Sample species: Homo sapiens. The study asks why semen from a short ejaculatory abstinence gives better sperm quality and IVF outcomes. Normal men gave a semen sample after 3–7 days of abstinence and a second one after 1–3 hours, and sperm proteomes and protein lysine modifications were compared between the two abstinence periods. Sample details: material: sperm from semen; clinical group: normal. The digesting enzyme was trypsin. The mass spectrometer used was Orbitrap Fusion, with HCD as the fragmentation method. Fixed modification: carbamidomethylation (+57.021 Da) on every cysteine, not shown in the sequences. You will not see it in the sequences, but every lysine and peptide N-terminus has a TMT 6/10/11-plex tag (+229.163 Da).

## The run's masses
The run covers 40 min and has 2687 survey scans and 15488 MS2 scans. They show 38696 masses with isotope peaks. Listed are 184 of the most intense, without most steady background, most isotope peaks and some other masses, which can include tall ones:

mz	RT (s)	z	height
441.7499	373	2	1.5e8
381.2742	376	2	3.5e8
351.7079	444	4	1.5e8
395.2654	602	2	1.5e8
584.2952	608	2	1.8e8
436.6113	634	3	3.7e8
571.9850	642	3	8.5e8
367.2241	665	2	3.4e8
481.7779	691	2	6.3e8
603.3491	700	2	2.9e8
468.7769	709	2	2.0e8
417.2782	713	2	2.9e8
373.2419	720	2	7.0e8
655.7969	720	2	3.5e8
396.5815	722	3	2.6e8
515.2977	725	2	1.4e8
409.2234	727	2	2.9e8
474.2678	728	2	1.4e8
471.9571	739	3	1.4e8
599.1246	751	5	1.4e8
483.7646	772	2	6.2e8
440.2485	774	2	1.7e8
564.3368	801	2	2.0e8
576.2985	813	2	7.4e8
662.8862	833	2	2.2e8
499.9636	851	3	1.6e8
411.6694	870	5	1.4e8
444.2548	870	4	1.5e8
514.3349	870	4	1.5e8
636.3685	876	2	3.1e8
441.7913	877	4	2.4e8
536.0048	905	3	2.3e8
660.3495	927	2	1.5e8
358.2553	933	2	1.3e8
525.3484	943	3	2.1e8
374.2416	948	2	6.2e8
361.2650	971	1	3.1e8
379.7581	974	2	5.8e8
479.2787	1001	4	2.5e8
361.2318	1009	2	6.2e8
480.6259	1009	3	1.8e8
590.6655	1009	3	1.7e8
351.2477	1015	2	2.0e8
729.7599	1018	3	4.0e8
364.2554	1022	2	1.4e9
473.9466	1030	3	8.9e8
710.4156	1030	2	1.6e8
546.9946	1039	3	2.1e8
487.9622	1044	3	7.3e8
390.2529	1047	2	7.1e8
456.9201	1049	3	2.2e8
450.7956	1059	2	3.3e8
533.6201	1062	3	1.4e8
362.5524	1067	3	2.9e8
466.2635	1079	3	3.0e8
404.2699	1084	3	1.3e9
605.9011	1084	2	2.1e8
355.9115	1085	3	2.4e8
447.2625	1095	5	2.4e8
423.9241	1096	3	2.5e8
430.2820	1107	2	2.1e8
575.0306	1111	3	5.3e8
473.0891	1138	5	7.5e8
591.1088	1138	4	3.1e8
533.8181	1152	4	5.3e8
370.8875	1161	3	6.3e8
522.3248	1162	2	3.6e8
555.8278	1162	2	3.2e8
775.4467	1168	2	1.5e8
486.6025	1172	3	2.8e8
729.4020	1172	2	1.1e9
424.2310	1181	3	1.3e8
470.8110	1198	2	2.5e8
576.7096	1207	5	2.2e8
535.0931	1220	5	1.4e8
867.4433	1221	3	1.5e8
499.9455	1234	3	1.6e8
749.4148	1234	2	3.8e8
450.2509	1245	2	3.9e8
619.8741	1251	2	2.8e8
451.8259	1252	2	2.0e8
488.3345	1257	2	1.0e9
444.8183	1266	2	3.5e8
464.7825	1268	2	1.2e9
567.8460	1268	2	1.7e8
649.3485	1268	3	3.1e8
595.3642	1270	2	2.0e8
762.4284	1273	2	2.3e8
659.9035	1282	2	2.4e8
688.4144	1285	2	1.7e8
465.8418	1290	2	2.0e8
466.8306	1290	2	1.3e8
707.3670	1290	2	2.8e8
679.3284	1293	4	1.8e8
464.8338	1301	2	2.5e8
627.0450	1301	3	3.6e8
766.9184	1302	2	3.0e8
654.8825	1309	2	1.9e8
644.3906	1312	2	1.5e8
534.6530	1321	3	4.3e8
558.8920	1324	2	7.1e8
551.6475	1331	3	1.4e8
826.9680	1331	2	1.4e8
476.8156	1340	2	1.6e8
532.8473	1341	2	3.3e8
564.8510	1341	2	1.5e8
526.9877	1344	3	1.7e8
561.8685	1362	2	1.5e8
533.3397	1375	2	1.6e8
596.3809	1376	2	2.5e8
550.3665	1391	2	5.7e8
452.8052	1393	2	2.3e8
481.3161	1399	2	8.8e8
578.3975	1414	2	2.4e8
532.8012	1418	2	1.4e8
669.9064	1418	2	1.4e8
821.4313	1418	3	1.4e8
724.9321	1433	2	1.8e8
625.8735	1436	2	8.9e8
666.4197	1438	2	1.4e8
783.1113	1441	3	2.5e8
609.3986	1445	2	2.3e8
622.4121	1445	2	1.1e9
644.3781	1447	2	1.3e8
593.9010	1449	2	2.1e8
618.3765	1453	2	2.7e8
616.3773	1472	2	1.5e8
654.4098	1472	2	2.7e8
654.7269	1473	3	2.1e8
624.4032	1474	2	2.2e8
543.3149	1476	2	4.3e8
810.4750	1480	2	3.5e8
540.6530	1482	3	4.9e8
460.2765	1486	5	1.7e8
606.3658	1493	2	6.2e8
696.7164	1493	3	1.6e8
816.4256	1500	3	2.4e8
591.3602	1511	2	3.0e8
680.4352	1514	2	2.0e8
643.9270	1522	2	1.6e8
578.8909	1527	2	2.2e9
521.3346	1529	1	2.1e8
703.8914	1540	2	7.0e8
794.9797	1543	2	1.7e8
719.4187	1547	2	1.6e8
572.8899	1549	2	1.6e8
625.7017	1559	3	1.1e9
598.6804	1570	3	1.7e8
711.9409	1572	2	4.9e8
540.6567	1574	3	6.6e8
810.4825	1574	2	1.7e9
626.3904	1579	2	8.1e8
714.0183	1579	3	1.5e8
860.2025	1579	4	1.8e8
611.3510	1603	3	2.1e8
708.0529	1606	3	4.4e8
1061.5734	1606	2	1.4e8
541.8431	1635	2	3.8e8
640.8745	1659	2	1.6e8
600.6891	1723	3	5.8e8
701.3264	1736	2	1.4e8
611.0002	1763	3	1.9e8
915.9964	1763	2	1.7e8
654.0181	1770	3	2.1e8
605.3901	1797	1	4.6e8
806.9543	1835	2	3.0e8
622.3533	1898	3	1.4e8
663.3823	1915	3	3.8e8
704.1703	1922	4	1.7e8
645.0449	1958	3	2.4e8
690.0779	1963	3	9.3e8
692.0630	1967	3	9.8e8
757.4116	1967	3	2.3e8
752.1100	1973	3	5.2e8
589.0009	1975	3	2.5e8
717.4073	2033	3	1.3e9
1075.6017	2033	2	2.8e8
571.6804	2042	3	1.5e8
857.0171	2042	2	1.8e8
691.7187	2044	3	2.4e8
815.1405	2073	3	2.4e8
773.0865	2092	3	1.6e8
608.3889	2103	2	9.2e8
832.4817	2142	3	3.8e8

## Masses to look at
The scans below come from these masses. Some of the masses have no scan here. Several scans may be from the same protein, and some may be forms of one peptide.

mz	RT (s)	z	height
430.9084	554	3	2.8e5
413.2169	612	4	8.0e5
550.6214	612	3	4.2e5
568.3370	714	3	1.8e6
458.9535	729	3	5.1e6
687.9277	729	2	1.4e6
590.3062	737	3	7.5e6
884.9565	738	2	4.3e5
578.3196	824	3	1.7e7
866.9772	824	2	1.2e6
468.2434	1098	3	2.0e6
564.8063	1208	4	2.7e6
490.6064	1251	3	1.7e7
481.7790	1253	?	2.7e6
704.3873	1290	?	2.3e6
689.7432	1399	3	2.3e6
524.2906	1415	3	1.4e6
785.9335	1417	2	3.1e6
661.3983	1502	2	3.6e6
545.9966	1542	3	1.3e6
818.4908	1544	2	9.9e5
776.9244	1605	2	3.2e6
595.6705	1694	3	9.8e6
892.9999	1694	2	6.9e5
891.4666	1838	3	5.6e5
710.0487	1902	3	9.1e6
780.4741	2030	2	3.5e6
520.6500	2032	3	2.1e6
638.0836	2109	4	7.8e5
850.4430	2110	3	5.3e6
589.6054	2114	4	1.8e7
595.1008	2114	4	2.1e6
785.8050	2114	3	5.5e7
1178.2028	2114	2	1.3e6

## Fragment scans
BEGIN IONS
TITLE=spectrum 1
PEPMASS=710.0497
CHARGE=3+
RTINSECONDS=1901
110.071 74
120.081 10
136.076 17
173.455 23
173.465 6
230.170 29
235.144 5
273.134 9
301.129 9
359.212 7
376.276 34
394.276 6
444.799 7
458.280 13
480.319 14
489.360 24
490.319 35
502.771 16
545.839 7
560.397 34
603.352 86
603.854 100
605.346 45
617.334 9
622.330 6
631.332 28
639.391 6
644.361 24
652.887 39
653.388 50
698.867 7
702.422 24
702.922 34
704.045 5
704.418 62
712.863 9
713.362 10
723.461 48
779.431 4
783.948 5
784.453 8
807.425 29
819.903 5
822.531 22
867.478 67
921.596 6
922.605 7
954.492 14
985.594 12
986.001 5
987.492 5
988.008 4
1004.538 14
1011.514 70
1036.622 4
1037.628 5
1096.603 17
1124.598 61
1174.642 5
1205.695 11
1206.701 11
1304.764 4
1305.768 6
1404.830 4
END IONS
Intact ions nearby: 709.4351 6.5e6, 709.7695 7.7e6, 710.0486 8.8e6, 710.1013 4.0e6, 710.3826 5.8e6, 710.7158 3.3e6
What each peak is: 376.276 y1 +K, 490.319 y2 +N, 605.346 y3 +D, 704.418 y4 +V, 867.478 y5 +Y, 1004.538 y6 +H, 502.771 y6++, 1174.642 y8 +GL, 359.212 b1 +E, 458.280 b2 +V, 644.361 b3 +W, 807.425 b4 +Y, 954.492 b5 +F, 1011.514 b6 +G, 1124.598 b7 +L, 631.332 b8++ +H, 712.863 b9++ +Y, 622.330 b8-H2O++, 779.431 a4, 1096.603 a7, 704.045 precursor-H2O+++, 273.134 HY-CO internal, 301.129 HY internal, 110.071 imm(H), 120.081 imm(F), 136.076 imm(Y), 230.170 tag ion, 713.362 b9++ iso1
Sequence: EVWYFGLHYVDNK
Certainty: high
Probably mixed in: KTVTAMDVVYALK/3 at m/z 709.43, with 489.360 y2, 560.397 y3, 723.461 y4, 822.531 y5, 921.596 y6, 1036.622 y7, 1205.695 b7, 1304.764 b8

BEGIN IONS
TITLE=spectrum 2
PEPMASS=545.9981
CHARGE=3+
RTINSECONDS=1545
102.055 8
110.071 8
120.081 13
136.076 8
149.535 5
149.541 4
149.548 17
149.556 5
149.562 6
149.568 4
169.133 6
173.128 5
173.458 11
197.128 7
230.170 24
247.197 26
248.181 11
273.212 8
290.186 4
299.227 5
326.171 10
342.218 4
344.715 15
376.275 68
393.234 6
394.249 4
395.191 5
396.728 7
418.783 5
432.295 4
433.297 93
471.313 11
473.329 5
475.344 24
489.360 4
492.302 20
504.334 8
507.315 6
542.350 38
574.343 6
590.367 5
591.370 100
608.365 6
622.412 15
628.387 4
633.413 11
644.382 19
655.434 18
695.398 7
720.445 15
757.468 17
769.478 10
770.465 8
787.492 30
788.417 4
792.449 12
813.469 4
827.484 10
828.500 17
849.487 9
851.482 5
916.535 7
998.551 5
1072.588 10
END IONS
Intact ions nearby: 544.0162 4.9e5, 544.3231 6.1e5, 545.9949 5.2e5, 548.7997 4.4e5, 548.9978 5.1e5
What each peak is: 376.275 y1 +K, 433.297 y2 +G, 633.413 y4 +SL, 720.445 y5 +S, 849.487 y6 +E, 393.234 b1 +Y, 492.302 b2 +V, 591.370 b3 +V, 787.492 b5 +PV, 916.535 b6 +E, 769.478 b5-H2O, 1072.588 b8-H2O, 169.133 VP-CO internal, 197.128 VP internal, 326.171 PVE internal, 102.055 imm(E), 136.076 imm(Y), 230.170 tag ion
Sequence: YVVPVESSLGK
Certainty: high

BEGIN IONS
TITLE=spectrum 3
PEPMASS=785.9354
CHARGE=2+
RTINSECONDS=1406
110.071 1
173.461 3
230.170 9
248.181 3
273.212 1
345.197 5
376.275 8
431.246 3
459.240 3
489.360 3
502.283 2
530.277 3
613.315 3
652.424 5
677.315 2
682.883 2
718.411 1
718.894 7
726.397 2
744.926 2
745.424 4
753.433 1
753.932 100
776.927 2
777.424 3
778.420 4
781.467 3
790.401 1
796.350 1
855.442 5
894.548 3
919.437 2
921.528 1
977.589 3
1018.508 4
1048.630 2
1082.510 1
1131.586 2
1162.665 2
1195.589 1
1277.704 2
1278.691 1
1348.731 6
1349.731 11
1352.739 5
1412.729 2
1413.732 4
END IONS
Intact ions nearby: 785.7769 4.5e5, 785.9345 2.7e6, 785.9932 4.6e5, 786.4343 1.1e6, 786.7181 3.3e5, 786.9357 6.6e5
What each peak is: 376.275 y1 +K, 489.360 y2 +L, 652.424 y3 +Y, 781.467 y4 +E, 894.548 y5 +L, 345.197 b1 +D, 459.240 b2 +N, 530.277 b3 +A, 677.315 b4 +M[+15.9949], 790.401 b5 +L, 919.437 b6 +E, 1082.510 b7 +Y, 1195.589 b8 +L, 977.589 y6-CH4SO, 1048.630 y7-CH4SO, 1162.665 y8-CH4SO, 613.315 b4-CH4SO, 726.397 b5-CH4SO, 855.442 b6-CH4SO, 1018.508 b7-CH4SO, 1131.586 b8-CH4SO, 431.246 a2, 502.283 a3, 753.932 precursor-CH4SO++, 776.927 precursor-H2O++, 777.424 precursor-NH3++, 230.170 tag ion
Sequence: DNAM[+15.9949]LEYLK
Certainty: high

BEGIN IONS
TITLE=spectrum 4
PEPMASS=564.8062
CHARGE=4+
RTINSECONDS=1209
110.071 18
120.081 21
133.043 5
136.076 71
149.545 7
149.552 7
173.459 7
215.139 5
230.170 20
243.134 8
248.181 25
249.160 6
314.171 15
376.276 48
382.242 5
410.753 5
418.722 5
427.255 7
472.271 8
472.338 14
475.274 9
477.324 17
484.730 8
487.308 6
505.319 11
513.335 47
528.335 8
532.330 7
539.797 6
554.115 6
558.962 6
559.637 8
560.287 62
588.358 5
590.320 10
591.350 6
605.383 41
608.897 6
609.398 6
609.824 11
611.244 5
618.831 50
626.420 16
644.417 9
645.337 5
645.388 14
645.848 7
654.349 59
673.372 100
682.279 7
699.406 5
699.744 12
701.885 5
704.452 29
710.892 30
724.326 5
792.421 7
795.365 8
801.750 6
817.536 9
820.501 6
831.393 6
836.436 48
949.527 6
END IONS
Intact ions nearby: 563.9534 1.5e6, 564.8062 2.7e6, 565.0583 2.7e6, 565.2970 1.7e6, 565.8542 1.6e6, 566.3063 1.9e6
What each peak is: 376.276 y1 +K, 513.335 y2 +H, 626.420 y3 +I, 382.242 y4++ +H, 820.501 y5 +G, 410.753 y5++, 475.274 y6++ +E, 539.797 y7++ +E, 590.320 y8++ +T, 618.831 y9++ +G, 654.349 y10++ +A, 710.892 y11++ +L, 792.421 y12++ +Y, 560.287 b3 +DTN, 673.372 b4 +I, 836.436 b5 +Y, 949.527 b6 +L, 609.398 y3-NH3, 609.824 y9-H2O++, 701.885 y11-H2O++, 110.071 imm(H), 136.076 imm(Y), 230.170 tag ion
Sequence: DTNIYLAGTEEGHIHK
Certainty: high

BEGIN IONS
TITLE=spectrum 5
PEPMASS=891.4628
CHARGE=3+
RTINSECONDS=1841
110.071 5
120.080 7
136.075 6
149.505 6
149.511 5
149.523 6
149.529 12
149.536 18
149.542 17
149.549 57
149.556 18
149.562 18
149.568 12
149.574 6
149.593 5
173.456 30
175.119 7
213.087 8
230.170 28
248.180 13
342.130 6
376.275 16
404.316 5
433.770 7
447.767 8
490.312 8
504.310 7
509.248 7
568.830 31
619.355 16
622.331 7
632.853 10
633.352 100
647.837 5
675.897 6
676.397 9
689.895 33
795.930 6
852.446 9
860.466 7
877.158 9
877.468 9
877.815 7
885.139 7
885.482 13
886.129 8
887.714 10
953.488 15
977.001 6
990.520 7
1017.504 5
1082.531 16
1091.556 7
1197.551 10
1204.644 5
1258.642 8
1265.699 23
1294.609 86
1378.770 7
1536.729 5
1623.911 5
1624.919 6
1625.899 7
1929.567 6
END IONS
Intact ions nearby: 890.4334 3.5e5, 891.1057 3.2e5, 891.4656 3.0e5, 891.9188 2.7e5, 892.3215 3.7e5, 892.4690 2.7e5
What each peak is: 175.119 y1 +R, 509.248 y4 +GNY, 622.331 y5 +I, 852.446 y7 +MV, 953.488 y8 +T, 1082.531 y9 +E, 1197.551 y10 +D, 1294.609 y11 +P, 1536.729 y13 +EI, 447.767 b3++ +KCF, 504.310 b4++ +I, 568.830 b5++ +E, 1265.699 b6 +E, 633.352 b6++, 1378.770 b7 +I, 689.895 b7++, 795.930 b9++ +PD, 213.087 PD internal, 342.130 PDE internal, 120.080 imm(F), 136.075 imm(Y), 230.170 tag ion
Sequence: KCFIEEIPDETMVIGNYR
Certainty: high

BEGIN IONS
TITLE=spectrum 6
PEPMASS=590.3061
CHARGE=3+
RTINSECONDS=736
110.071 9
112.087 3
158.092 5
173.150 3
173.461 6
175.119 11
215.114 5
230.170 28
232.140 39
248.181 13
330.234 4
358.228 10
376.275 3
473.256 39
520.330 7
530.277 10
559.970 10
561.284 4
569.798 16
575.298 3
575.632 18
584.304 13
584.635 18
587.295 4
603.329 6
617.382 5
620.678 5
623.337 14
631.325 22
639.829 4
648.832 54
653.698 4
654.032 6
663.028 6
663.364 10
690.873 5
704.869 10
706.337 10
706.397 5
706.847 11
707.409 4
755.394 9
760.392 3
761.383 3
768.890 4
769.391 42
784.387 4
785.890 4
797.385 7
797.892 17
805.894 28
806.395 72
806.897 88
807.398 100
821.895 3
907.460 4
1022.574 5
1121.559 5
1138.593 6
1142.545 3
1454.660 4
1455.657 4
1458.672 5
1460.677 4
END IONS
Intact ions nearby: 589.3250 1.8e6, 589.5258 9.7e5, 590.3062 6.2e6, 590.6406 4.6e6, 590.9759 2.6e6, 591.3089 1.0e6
What each peak is: 175.119 y1 +R, 232.140 y2 +G, 1138.593 y7, 569.798 y7++, 648.832 y9++ +GT, 358.228 b1 +Q, 473.256 b2 +D, 530.277 b3 +G, 631.325 b4 +T, 623.337 b7++ +PCK, 704.869 b8++ +Y, 769.391 b9++ +E, 158.092 y1-NH3, 215.114 y2-NH3, 1121.559 y7-NH3, 561.284 y7-NH3++, 639.829 y9-H2O++, 330.234 a1, 603.329 a4, 584.304 precursor-H2O+++, 584.635 precursor-NH3+++, 907.460 PCKYE internal, 112.087 imm(R-NH3), 230.170 tag ion
Sequence: QDGTPCKYEGR
Certainty: high

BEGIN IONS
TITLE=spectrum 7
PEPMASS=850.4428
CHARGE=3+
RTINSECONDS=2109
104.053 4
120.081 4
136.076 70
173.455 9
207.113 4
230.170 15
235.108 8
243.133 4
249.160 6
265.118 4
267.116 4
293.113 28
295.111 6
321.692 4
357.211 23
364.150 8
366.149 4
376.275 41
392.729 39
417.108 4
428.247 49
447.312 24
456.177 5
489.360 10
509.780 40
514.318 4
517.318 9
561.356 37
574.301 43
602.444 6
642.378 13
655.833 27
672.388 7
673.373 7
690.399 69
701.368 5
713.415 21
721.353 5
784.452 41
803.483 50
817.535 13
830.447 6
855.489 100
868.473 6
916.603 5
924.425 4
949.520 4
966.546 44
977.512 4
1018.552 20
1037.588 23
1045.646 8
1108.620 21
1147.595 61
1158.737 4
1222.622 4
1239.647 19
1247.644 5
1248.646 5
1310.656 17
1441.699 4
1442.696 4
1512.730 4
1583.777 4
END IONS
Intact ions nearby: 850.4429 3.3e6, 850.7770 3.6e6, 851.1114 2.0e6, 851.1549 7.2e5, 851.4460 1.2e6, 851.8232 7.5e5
What each peak is: 376.275 y1 +K, 447.312 y2 +A, 561.356 y3 +N, 690.399 y4 +E, 803.483 y5 +I, 966.546 y6 +Y, 1037.588 y7 +A, 1108.620 y8 +A, 514.318 b3 +VNA, 642.378 b4 +Q, 713.415 b5 +A, 784.452 b6 +A, 855.489 b7 +A, 1018.552 b8 +Y, 1147.595 b9 +E, 1310.656 b10 +Y, 1441.699 b11 +M, 1512.730 b12 +A, 1583.777 b13 +A, 672.388 y4-H2O, 673.373 y4-NH3, 949.520 y6-NH3, 207.113 AY-CO internal, 235.108 AY internal, 243.133 IE internal, 265.118 YE-CO internal, 267.116 YM-CO internal, 293.113 YE internal, 295.111 YM internal, 364.150 AYE internal, 366.149 YMA internal, 456.177 YEY internal, 104.053 imm(M), 136.076 imm(Y), 230.170 tag ion, 1442.696 b11 iso1
Sequence: VNAQAAAYEYMAAYIENAK
Certainty: high

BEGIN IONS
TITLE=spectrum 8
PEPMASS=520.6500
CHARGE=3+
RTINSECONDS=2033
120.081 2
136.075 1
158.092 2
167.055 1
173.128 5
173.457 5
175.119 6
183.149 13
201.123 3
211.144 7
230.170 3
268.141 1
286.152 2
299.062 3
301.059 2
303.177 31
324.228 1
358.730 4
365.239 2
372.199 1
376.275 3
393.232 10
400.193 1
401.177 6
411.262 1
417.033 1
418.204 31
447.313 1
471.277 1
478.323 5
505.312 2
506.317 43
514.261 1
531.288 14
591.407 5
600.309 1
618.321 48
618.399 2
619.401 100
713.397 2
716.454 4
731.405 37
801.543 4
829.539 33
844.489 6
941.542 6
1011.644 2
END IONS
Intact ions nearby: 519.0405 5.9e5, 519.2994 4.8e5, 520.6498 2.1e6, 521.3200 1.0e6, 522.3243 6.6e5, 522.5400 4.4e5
What each peak is: 175.119 y1 +R, 303.177 y3 +GA, 418.204 y4 +N[+0.9840], 531.288 y5 +I, 618.321 y6 +S, 731.405 y7 +I, 844.489 y8 +I, 941.542 y9 +P, 471.277 y9++, 393.232 b1 +Y, 506.317 b2 +L, 619.401 b3 +I, 716.454 b4 +P, 829.539 b5 +I, 158.092 y1-NH3, 286.152 y3-NH3, 400.193 y4-H2O, 401.177 y4-NH3, 514.261 y5-NH3, 600.309 y6-H2O, 713.397 y7-H2O, 1011.644 b7-H2O, 365.239 a1, 478.323 a2, 591.407 a3, 801.543 a5, 173.128 IS-CO internal, 183.149 IP-CO internal, 201.123 IS internal, 211.144 IP internal, 324.228 LIP internal, 411.262 PIIS internal, 136.075 imm(Y), 230.170 tag ion
Sequence: YLIPIISIN[+0.9840]GAR
Certainty: high

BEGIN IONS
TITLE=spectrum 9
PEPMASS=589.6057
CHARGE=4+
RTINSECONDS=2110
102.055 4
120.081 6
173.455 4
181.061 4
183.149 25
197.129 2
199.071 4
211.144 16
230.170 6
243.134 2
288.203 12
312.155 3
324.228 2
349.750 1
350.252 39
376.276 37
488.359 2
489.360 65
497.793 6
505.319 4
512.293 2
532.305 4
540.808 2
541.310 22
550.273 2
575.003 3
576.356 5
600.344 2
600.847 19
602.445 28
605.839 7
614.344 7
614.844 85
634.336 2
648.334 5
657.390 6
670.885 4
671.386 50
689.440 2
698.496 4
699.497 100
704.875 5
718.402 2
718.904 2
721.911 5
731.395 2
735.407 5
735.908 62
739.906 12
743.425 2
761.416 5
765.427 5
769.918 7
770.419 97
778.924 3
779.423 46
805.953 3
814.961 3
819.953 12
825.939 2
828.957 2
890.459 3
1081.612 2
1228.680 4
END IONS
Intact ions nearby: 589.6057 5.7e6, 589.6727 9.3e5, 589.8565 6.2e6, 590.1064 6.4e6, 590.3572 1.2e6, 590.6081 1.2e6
What each peak is: 376.276 y1 +K, 489.360 y2 +L, 602.445 y3 +L, 699.497 y4 +P, 350.252 y4++, 497.793 b4++, 1081.612 b5 +S, 541.310 b5++, 1228.680 b6 +F, 614.844 b6++, 671.386 b7++ +I, 735.908 b8++ +E, 779.423 b9++ +S, 828.957 b10++ +V, 532.305 b5-H2O++, 605.839 b6-H2O++, 770.419 b9-H2O++, 819.953 b10-H2O++, 183.149 PL-CO internal, 197.129 VP internal, 211.144 PL internal, 243.134 IE internal, 324.228 PLL internal, 102.055 imm(E), 120.081 imm(F), 230.170 tag ion
Sequence: KMFESFIESVPLLK
Certainty: high

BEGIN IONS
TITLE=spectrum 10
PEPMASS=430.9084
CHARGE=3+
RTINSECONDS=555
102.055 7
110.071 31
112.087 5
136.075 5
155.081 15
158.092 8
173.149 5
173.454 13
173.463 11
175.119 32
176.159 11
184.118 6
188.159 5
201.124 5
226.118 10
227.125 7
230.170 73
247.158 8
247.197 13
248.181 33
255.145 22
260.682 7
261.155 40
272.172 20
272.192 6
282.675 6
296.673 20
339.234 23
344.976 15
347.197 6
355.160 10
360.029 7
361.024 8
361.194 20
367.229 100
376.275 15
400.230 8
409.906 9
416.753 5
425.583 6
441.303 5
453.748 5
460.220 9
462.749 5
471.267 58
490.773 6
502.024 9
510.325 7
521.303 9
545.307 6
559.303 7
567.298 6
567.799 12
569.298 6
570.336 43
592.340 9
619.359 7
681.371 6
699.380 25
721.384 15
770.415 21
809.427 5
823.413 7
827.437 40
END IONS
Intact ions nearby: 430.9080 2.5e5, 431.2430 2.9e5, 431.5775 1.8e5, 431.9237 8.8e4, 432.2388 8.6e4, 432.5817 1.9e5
What each peak is: 175.119 y1 +R, 272.172 y2 +P, 400.230 y3 +Q, 471.267 y4 +A, 570.336 y5 +V, 699.380 y6 +E, 770.415 y7 +A, 827.437 y8 +G, 462.749 y9++ +P, 367.229 b1 +H, 184.118 b1++, 521.303 b3 +PG, 261.155 b3++, 592.340 b4 +A, 296.673 b4++, 721.384 b5 +E, 361.194 b5++, 158.092 y1-NH3, 255.145 y2-NH3, 681.371 y6-H2O, 809.427 y8-H2O, 339.234 a1, 155.081 PG internal, 226.118 QP internal, 355.160 PGAE internal, 102.055 imm(E), 110.071 imm(H), 112.087 imm(R-NH3), 230.170 tag ion
Sequence: HPGAEVAQPR
Certainty: high

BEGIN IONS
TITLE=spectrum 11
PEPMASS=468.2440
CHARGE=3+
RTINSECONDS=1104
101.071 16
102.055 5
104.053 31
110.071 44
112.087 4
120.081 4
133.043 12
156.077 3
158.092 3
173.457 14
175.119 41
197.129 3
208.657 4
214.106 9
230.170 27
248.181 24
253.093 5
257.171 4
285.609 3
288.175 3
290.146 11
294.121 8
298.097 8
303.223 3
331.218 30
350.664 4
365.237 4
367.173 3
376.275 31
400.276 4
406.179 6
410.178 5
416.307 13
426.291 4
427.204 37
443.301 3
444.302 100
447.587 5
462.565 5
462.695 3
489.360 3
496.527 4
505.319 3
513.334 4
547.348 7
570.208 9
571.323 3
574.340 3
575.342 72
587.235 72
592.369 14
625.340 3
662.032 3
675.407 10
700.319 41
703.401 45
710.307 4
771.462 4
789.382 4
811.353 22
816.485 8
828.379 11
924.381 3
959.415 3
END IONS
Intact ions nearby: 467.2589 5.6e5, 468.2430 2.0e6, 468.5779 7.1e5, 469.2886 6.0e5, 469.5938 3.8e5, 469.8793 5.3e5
What each peak is: 175.119 y1 +R, 290.146 y2 +D, 427.204 y3 +H, 214.106 y3++, 587.235 y4 +C, 294.121 y4++, 700.319 y5 +L, 350.664 y5++, 828.379 y6 +Q, 959.415 y7 +M, 331.218 b1 +T, 444.302 b2 +I, 575.342 b3 +M, 703.401 b4 +Q, 816.485 b5 +L, 158.092 y1-NH3, 410.178 y3-NH3, 570.208 y4-NH3, 285.609 y4-NH3++, 811.353 y6-NH3, 406.179 y6-NH3++, 426.291 b2-H2O, 303.223 a1, 416.307 a2, 547.348 a3, 675.407 a4, 462.565 precursor-NH3+++, 253.093 HD internal, 298.097 CH internal, 101.071 imm(Q), 104.053 imm(M), 110.071 imm(H), 112.087 imm(R-NH3), 133.043 imm(C(cam)), 230.170 tag ion
Sequence: TIMQLCHDR
Certainty: high

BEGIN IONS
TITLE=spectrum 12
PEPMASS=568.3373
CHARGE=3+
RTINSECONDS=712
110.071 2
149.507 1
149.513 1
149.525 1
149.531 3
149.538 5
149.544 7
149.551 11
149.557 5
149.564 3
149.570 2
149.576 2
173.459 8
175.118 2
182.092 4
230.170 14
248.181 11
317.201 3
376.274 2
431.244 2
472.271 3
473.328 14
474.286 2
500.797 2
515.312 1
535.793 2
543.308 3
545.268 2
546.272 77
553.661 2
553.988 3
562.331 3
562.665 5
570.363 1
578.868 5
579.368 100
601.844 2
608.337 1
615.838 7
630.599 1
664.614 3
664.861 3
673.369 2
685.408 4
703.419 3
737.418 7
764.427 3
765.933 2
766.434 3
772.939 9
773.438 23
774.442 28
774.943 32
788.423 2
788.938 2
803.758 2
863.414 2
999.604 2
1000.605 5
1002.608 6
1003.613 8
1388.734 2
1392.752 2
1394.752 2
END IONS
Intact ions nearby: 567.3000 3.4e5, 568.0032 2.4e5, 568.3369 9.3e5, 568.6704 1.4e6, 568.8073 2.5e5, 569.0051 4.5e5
What each peak is: 376.274 y1 +K, 473.328 y2 +P, 703.419 y4 +TE, 579.368 y6++ +PK, 317.201 b1 +S, 431.244 b2 +N, 546.272 b3 +D, 500.797 b5++ +PK, 615.838 b7++ +TE, 685.408 y4-H2O, 570.363 y6-H2O++, 562.331 precursor-H2O+++, 562.665 precursor-NH3+++, 230.170 tag ion
Sequence: SNDPKTEPK
Certainty: high

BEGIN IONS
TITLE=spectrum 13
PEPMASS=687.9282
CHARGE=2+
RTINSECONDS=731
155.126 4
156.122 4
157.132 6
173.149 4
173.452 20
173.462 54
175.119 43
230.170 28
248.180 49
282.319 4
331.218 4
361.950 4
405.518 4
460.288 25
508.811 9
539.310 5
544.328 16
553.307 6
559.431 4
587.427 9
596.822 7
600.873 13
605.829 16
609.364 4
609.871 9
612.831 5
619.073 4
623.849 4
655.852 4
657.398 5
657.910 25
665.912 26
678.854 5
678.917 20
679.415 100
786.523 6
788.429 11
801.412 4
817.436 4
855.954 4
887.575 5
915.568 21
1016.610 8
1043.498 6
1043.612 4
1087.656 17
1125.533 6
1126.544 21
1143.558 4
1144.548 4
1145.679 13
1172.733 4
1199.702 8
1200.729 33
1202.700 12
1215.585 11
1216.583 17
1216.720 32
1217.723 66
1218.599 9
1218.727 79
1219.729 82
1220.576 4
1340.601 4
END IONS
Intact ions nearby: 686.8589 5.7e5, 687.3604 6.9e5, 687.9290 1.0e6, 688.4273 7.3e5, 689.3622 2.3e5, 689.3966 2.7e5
What each peak is: 175.119 y1 +R, 460.288 y4 +TAL, 788.429 y7 +QAE, 587.427 b1 +K, 786.523 b3 +QA, 915.568 b4 +E, 1016.610 b5 +T, 508.811 b5++, 1087.656 b6 +A, 544.328 b6++, 1200.729 b7 +L, 600.873 b7++, 559.431 a1, 887.575 a4, 1172.733 a7, 678.917 precursor-H2O++, 679.415 precursor-NH3++, 230.170 tag ion
Sequence: KQAETALR
Certainty: fairly high

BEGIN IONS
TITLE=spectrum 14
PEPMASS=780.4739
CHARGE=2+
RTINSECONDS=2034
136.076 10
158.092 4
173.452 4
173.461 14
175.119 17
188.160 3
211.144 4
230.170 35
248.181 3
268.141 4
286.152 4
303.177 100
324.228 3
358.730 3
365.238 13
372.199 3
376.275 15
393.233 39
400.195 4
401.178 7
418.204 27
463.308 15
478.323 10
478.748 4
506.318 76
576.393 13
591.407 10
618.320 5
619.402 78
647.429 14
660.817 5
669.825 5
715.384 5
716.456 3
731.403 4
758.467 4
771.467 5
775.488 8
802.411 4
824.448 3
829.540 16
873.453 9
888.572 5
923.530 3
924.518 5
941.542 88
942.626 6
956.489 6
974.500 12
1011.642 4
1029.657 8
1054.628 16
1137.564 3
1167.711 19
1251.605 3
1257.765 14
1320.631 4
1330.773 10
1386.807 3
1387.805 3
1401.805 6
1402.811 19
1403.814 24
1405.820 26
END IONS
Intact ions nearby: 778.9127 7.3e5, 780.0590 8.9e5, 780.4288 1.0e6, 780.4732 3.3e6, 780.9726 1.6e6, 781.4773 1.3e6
Same neutral mass as scan 8, at another charge and at about the same time. Shared peaks include scan 8's b4, b5, y1, y3, y4, y6, y7 and y9.
What each peak is: 175.119 y1 +R, 303.177 y3 +GA, 418.204 y4 +N[+0.9840], 618.320 y6 +SI, 731.403 y7 +I, 941.542 y9 +PI, 1054.628 y10 +I, 1167.711 y11 +L, 393.233 b1 +Y, 506.318 b2 +L, 619.402 b3 +I, 716.456 b4 +P, 829.540 b5 +I, 942.626 b6 +I, 1029.657 b7 +S, 1257.765 b9 +IN[+0.9840], 158.092 y1-NH3, 286.152 y3-NH3, 400.195 y4-H2O, 401.178 y4-NH3, 923.530 y9-H2O, 924.518 y9-NH3, 1011.642 b7-H2O, 365.238 a1, 478.323 a2, 591.407 a3, 771.467 precursor-H2O++, 211.144 IP internal, 324.228 LIP internal, 136.076 imm(Y), 230.170 tag ion
Sequence: YLIPIISIN[+0.9840]GAR
Certainty: high

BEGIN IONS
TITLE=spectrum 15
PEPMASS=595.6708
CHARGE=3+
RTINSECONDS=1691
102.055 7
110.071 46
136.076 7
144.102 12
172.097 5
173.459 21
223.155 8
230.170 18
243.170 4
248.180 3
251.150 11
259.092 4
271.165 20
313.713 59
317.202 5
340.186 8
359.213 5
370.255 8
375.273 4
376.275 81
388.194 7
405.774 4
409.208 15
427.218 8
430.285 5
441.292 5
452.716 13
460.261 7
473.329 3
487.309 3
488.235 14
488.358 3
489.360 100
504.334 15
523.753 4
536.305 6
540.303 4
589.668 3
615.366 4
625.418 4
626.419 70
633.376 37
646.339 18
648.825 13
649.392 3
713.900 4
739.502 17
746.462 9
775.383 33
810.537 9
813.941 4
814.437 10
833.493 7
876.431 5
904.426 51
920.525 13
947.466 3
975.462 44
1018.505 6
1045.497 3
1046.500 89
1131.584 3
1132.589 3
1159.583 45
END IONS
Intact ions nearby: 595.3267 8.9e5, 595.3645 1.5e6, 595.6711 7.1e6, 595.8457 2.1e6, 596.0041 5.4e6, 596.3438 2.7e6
What each peak is: 376.275 y1 +K, 489.360 y2 +L, 626.419 y3 +H, 313.713 y3++, 739.502 y4 +L, 370.255 y4++, 810.537 y5 +A, 405.774 y5++, 441.292 y6++ +A, 713.900 y10++, 359.213 b1 +E, 460.261 b2 +T, 646.339 b3 +W, 775.383 b4 +E, 904.426 b5 +E, 975.462 b6 +A, 1046.500 b7 +A, 1159.583 b8 +L, 648.825 b9++ +H, 876.431 a5, 947.466 a6, 1018.505 a7, 1131.584 a8, 589.668 precursor-H2O+++, 223.155 LH-CO internal, 251.150 LH internal, 259.092 EE internal, 102.055 imm(E), 110.071 imm(H), 230.170 tag ion, 1132.589 a8 iso1
Sequence: ETWEEAALHLK
Certainty: high

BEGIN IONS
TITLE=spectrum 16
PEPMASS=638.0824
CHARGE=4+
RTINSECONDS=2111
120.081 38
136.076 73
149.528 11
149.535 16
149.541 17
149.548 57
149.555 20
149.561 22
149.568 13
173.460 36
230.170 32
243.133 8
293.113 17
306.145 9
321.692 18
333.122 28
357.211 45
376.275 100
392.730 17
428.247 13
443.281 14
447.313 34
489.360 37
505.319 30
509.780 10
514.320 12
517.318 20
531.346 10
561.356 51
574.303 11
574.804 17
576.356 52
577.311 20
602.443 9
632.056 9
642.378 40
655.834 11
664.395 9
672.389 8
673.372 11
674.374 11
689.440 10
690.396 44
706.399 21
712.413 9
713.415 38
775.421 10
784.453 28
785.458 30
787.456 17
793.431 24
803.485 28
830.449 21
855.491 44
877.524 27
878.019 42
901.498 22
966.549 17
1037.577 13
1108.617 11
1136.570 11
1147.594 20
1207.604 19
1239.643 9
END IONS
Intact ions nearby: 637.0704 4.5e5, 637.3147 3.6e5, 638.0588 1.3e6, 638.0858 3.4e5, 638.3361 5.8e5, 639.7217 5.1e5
The same neutral mass as scan 7, in a different charge state and at about the same time. Recurring here: scan 7's y1, y2, y3, y4, y5, y6, y7 and y8.
What each peak is: 376.275 y1 +K, 447.313 y2 +A, 561.356 y3 +N, 690.396 y4 +E, 803.485 y5 +I, 966.549 y6 +Y, 1037.577 y7 +A, 1108.617 y8 +A, 443.281 b2 +VN, 514.320 b3 +A, 642.378 b4 +Q, 713.415 b5 +A, 784.453 b6 +A, 855.491 b7 +A, 1147.594 b9 +YE, 672.389 y4-H2O, 673.372 y4-NH3, 243.133 IE internal, 293.113 YE internal, 306.145 AAY internal, 136.076 imm(Y), 230.170 tag ion
Sequence: VNAQAAAYEYMAAYIENAK
Certainty: high
Probably mixed in: FAEPIGGFQCVFPGC/3 at m/z 638.98, with 333.122 y3, 674.374 b4, 787.456 b5, 901.498 b7

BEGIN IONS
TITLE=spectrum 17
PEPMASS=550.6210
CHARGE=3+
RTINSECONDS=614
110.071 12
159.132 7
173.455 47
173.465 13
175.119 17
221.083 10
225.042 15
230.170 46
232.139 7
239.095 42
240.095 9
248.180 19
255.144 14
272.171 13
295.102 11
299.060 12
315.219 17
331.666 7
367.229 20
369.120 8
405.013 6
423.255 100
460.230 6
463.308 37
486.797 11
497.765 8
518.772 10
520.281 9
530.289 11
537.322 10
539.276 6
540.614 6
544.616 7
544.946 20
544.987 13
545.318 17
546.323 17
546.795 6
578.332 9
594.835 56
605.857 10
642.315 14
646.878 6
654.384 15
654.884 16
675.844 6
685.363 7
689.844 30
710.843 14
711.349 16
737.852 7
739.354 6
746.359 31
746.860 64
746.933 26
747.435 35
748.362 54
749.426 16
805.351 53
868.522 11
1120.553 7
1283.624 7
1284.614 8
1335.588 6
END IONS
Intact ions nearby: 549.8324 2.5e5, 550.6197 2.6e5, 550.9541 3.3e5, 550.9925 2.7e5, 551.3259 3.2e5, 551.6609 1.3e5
What each peak is: 175.119 y1 +R, 272.171 y2 +P, 315.219 y3++ +K, 423.255 y5++ +SE, 1120.553 y7 +CD, 1283.624 y8 +Y, 642.315 y8++, 367.229 b1 +H, 530.289 b2 +Y, 805.351 b4 +CD, 689.844 b7++ +SEK, 255.144 y2-NH3, 544.616 precursor-H2O+++, 544.946 precursor-NH3+++, 110.071 imm(H), 230.170 tag ion
Sequence: HYCDSEKPR
Certainty: high

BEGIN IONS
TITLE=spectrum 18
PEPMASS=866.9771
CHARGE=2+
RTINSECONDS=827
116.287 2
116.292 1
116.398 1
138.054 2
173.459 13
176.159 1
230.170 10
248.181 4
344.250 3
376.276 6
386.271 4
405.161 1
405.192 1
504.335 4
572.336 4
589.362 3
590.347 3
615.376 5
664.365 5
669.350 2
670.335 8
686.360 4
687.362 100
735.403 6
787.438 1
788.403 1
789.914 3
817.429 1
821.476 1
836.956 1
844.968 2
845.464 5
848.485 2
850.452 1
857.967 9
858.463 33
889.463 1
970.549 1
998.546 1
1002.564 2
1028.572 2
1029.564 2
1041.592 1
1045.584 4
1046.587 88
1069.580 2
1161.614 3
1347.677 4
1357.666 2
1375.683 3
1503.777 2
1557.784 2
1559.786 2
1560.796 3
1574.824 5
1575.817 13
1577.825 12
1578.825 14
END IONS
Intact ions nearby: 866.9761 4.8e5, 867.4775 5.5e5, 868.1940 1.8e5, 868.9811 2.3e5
What each peak is: 376.276 y1 +K, 504.335 y2 +Q, 664.365 y3 +C, 735.403 y4 +A, 848.485 y5 +I, 1046.587 y7 +PT, 1161.614 y8 +D, 1347.677 y10 +GE, 386.271 b1 +R, 572.336 b3 +GE, 687.362 b4 +D, 998.546 b7 +PTI, 1069.580 b8 +A, 1357.666 b10 +CQ, 1028.572 y7-H2O, 1029.564 y7-NH3, 669.350 b4-H2O, 670.335 b4-NH3, 970.549 a7, 1041.592 a8, 857.967 precursor-H2O++, 858.463 precursor-NH3++, 230.170 tag ion
Sequence: RGEDPTIACQK
Certainty: high

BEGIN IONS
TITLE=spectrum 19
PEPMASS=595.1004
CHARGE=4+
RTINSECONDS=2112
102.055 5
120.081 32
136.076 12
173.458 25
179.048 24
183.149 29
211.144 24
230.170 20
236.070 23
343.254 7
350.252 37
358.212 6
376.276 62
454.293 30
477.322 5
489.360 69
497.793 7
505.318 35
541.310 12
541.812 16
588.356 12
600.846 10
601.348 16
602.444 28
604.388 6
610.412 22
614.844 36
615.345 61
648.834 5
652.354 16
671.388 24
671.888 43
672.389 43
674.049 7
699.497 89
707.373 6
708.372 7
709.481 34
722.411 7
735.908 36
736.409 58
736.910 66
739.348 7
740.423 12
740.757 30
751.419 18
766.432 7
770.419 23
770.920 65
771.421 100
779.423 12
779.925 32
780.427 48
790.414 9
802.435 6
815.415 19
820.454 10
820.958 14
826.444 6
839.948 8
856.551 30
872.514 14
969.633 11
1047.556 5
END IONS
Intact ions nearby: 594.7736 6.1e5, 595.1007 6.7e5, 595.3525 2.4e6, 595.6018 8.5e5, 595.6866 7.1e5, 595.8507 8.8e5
What each peak is: nothing assigned
Sequence: not identified

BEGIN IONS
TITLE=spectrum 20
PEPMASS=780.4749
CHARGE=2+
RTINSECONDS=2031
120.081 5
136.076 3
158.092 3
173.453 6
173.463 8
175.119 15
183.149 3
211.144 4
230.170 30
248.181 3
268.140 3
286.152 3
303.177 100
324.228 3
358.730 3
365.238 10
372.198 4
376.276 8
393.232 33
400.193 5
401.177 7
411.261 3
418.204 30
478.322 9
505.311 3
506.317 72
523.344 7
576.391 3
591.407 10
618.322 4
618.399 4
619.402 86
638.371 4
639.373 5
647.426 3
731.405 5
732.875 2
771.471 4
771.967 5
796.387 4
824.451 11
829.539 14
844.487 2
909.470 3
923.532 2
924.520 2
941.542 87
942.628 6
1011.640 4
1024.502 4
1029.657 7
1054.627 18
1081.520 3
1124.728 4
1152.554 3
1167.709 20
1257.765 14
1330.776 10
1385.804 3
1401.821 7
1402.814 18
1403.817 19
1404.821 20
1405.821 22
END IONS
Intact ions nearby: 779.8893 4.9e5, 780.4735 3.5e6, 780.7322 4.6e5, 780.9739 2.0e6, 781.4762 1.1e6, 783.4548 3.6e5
The same precursor as scan 14 and at about the same time. Recurring here: that scan's y1, y3, y4, y6, y7, y9, y10 and y11.
What each peak is: 175.119 y1 +R, 303.177 y3 +GA, 418.204 y4 +N[+0.9840], 618.322 y6 +SI, 731.405 y7 +I, 844.487 y8 +I, 941.542 y9 +P, 1054.627 y10 +I, 1167.709 y11 +L, 393.232 b1 +Y, 506.317 b2 +L, 619.402 b3 +I, 829.539 b5 +PI, 942.628 b6 +I, 1029.657 b7 +S, 1257.765 b9 +IN[+0.9840], 158.092 y1-NH3, 286.152 y3-NH3, 400.193 y4-H2O, 401.177 y4-NH3, 923.532 y9-H2O, 924.520 y9-NH3, 1011.640 b7-H2O, 1124.728 b8-H2O, 365.238 a1, 478.322 a2, 591.407 a3, 771.471 precursor-H2O++, 183.149 IP-CO internal, 211.144 IP internal, 324.228 LIP internal, 411.261 PIIS internal, 639.373 PIISIN[+0.9840] internal, 136.076 imm(Y), 230.170 tag ion, 771.967 precursor-H2O++ iso1
Sequence: YLIPIISIN[+0.9840]GAR
Certainty: high

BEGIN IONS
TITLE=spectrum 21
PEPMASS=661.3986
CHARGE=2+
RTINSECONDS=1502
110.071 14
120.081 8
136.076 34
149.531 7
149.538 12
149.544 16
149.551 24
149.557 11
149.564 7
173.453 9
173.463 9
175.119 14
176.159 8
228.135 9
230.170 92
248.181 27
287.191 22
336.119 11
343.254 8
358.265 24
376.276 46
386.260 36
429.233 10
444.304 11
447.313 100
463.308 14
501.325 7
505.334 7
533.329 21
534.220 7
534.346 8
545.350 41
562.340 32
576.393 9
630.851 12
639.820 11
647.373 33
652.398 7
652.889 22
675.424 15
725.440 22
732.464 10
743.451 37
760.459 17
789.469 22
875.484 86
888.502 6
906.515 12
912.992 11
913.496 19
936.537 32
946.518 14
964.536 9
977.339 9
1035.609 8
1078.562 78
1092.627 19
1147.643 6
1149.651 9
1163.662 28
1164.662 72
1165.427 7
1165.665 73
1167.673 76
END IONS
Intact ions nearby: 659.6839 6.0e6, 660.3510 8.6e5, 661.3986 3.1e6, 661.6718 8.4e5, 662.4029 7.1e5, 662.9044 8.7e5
What each peak is: 376.276 y1 +K, 447.313 y2 +A, 562.340 y3 +D, 675.424 y4 +I, 789.469 y5 +N, 936.537 y6 +F, 1035.609 y7 +V, 287.191 b1 +G, 386.260 b2 +V, 533.329 b3 +F, 647.373 b4 +N, 760.459 b5 +I, 875.484 b6 +D, 946.518 b7 +A, 358.265 a2, 505.334 a3, 732.464 a5, 652.398 precursor-H2O++, 652.889 precursor-NH3++, 120.081 imm(F), 230.170 tag ion
Sequence: GVFNIDAK
Certainty: high

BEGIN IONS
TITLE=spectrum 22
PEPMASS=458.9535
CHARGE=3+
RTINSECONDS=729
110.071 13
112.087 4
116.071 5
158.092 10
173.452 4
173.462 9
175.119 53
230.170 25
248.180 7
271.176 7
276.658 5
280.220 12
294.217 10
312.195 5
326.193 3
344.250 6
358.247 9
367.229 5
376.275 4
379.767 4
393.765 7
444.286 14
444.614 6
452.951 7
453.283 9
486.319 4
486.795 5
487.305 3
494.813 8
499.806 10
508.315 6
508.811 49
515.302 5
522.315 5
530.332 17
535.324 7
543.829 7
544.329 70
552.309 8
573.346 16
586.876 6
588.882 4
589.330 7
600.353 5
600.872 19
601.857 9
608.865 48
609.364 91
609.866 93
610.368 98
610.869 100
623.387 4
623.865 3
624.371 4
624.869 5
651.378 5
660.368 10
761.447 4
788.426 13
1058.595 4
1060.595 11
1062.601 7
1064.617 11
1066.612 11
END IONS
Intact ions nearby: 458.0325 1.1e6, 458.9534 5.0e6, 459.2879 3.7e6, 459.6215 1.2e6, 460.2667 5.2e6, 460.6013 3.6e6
The same neutral mass as scan 13, in a different charge state and at about the same time. Shared peaks include scan 13's b5++, b6++, b7++, y1 and y7.
What each peak is: 175.119 y1 +R, 589.330 y5, 660.368 y6 +A, 788.426 y7 +Q, 294.217 b1++ +K, 358.247 b2++ +Q, 393.765 b3++ +A, 508.811 b5++ +ET, 544.329 b6++ +A, 600.872 b7++ +L, 158.092 y1-NH3, 271.176 y2-NH3, 499.806 b5-H2O++, 535.324 b6-H2O++, 452.951 precursor-H2O+++, 453.283 precursor-NH3+++, 112.087 imm(R-NH3), 230.170 tag ion
Sequence: KQAETALR
Certainty: high

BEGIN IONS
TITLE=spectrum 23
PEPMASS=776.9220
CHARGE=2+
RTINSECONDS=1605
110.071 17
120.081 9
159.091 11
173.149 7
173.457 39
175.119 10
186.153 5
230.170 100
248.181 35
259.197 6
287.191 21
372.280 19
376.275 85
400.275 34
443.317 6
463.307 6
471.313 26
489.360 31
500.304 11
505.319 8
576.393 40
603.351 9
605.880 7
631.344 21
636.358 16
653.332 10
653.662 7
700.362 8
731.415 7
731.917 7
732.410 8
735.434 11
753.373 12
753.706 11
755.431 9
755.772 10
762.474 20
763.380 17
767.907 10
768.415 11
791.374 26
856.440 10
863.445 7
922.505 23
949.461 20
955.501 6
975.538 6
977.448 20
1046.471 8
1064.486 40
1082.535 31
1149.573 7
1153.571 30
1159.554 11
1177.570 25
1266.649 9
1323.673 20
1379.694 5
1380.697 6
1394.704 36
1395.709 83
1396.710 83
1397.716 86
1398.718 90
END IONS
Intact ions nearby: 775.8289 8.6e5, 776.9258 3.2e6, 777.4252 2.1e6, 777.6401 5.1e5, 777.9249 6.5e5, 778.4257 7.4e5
What each peak is: 376.275 y1 +K, 489.360 y2 +I, 576.393 y3 +S, 762.474 y4 +W, 922.505 y5 +C, 1082.535 y6 +C, 1153.571 y7 +A, 1266.649 y8 +L, 287.191 b1 +G, 400.275 b2 +L, 471.313 b3 +A, 631.344 b4 +C, 791.374 b5 +C, 977.448 b6 +W, 1064.486 b7 +S, 1177.570 b8 +I, 1046.471 b7-H2O, 1159.554 b8-H2O, 259.197 a1, 372.280 a2, 443.317 a3, 603.351 a4, 763.380 a5, 949.461 a6, 1149.573 a8, 768.415 precursor-NH3++, 159.091 imm(W), 230.170 tag ion
Sequence: GLACCWSIK
Certainty: high

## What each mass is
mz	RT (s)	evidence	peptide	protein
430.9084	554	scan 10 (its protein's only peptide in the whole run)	HPGAEVAQPR	ZFYVE9 (rests on one peptide)
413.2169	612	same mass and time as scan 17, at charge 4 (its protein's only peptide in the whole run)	HYCDSEKPR	TES (rests on one peptide)
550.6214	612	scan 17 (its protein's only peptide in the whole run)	HYCDSEKPR	TES (rests on one peptide)
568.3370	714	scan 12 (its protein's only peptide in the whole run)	SNDPKTEPK	LELP1 (rests on one peptide)
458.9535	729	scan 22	KQAETALR	AK9
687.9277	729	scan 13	KQAETALR	AK9
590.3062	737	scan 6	QDGTPCKYEGR	ADAM30
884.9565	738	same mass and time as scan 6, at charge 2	QDGTPCKYEGR	ADAM30
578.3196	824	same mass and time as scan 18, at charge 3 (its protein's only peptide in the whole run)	RGEDPTIACQK	AGA (rests on one peptide)
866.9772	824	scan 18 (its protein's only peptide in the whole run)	RGEDPTIACQK	AGA (rests on one peptide)
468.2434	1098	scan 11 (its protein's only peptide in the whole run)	TIMQLCHDR	POLR2E (rests on one peptide)
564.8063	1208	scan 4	DTNIYLAGTEEGHIHK	DNAI4
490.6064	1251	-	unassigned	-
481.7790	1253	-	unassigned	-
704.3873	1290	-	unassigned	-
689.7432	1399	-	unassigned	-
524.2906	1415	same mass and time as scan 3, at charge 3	DNAM[+15.9949]LEYLK	EZR
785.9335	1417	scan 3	DNAM[+15.9949]LEYLK	EZR
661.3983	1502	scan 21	GVFNIDAK	ADAM30
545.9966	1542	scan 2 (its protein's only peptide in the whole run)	YVVPVESSLGK	APAF1 (rests on one peptide)
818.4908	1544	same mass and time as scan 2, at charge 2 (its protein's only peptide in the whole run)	YVVPVESSLGK	APAF1 (rests on one peptide)
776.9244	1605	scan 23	GLACCWSIK	DNAI4
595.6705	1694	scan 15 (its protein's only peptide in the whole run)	ETWEEAALHLK	NUDT15 (rests on one peptide)
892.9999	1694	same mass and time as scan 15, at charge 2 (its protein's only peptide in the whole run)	ETWEEAALHLK	NUDT15 (rests on one peptide)
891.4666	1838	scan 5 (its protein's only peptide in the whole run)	KCFIEEIPDETMVIGNYR	TMED9 (rests on one peptide)
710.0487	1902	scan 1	EVWYFGLHYVDNK	EZR
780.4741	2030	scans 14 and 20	YLIPIISIN[+0.9840]GAR	AK9
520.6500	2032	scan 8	YLIPIISIN[+0.9840]GAR	AK9
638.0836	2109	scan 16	VNAQAAAYEYMAAYIENAK	COPS5
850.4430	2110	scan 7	VNAQAAAYEYMAAYIENAK	COPS5
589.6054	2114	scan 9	KMFESFIESVPLLK	PRKAR2A
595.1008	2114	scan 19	unassigned	-
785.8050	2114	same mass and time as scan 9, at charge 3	KMFESFIESVPLLK	PRKAR2A
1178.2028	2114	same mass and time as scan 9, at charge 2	KMFESFIESVPLLK	PRKAR2A

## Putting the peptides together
- Scans 1 and 3: 2 peptides of Ezrin (EZR, P15311). These scans cover residues 41-53 and 185-193 of its 586 residues.
- Scans 4 and 23: 2 peptides of Dynein axonemal intermediate chain 4 (DNAI4, Q5VTH9). These scans cover residues 516-524 and 672-687 of its 848 residues.
- Scans 6 and 21: 2 peptides of Disintegrin and metalloproteinase domain-containing protein 30 (ADAM30, Q9UKF2). These scans cover residues 135-142 and 484-494 of its 790 residues.
- Scans 8, 13, 14, 20 and 22: 2 peptides of Adenylate kinase 9 (AK9, Q5TCS8). These scans cover residues 465-472 and 1288-1299 of its 1911 residues.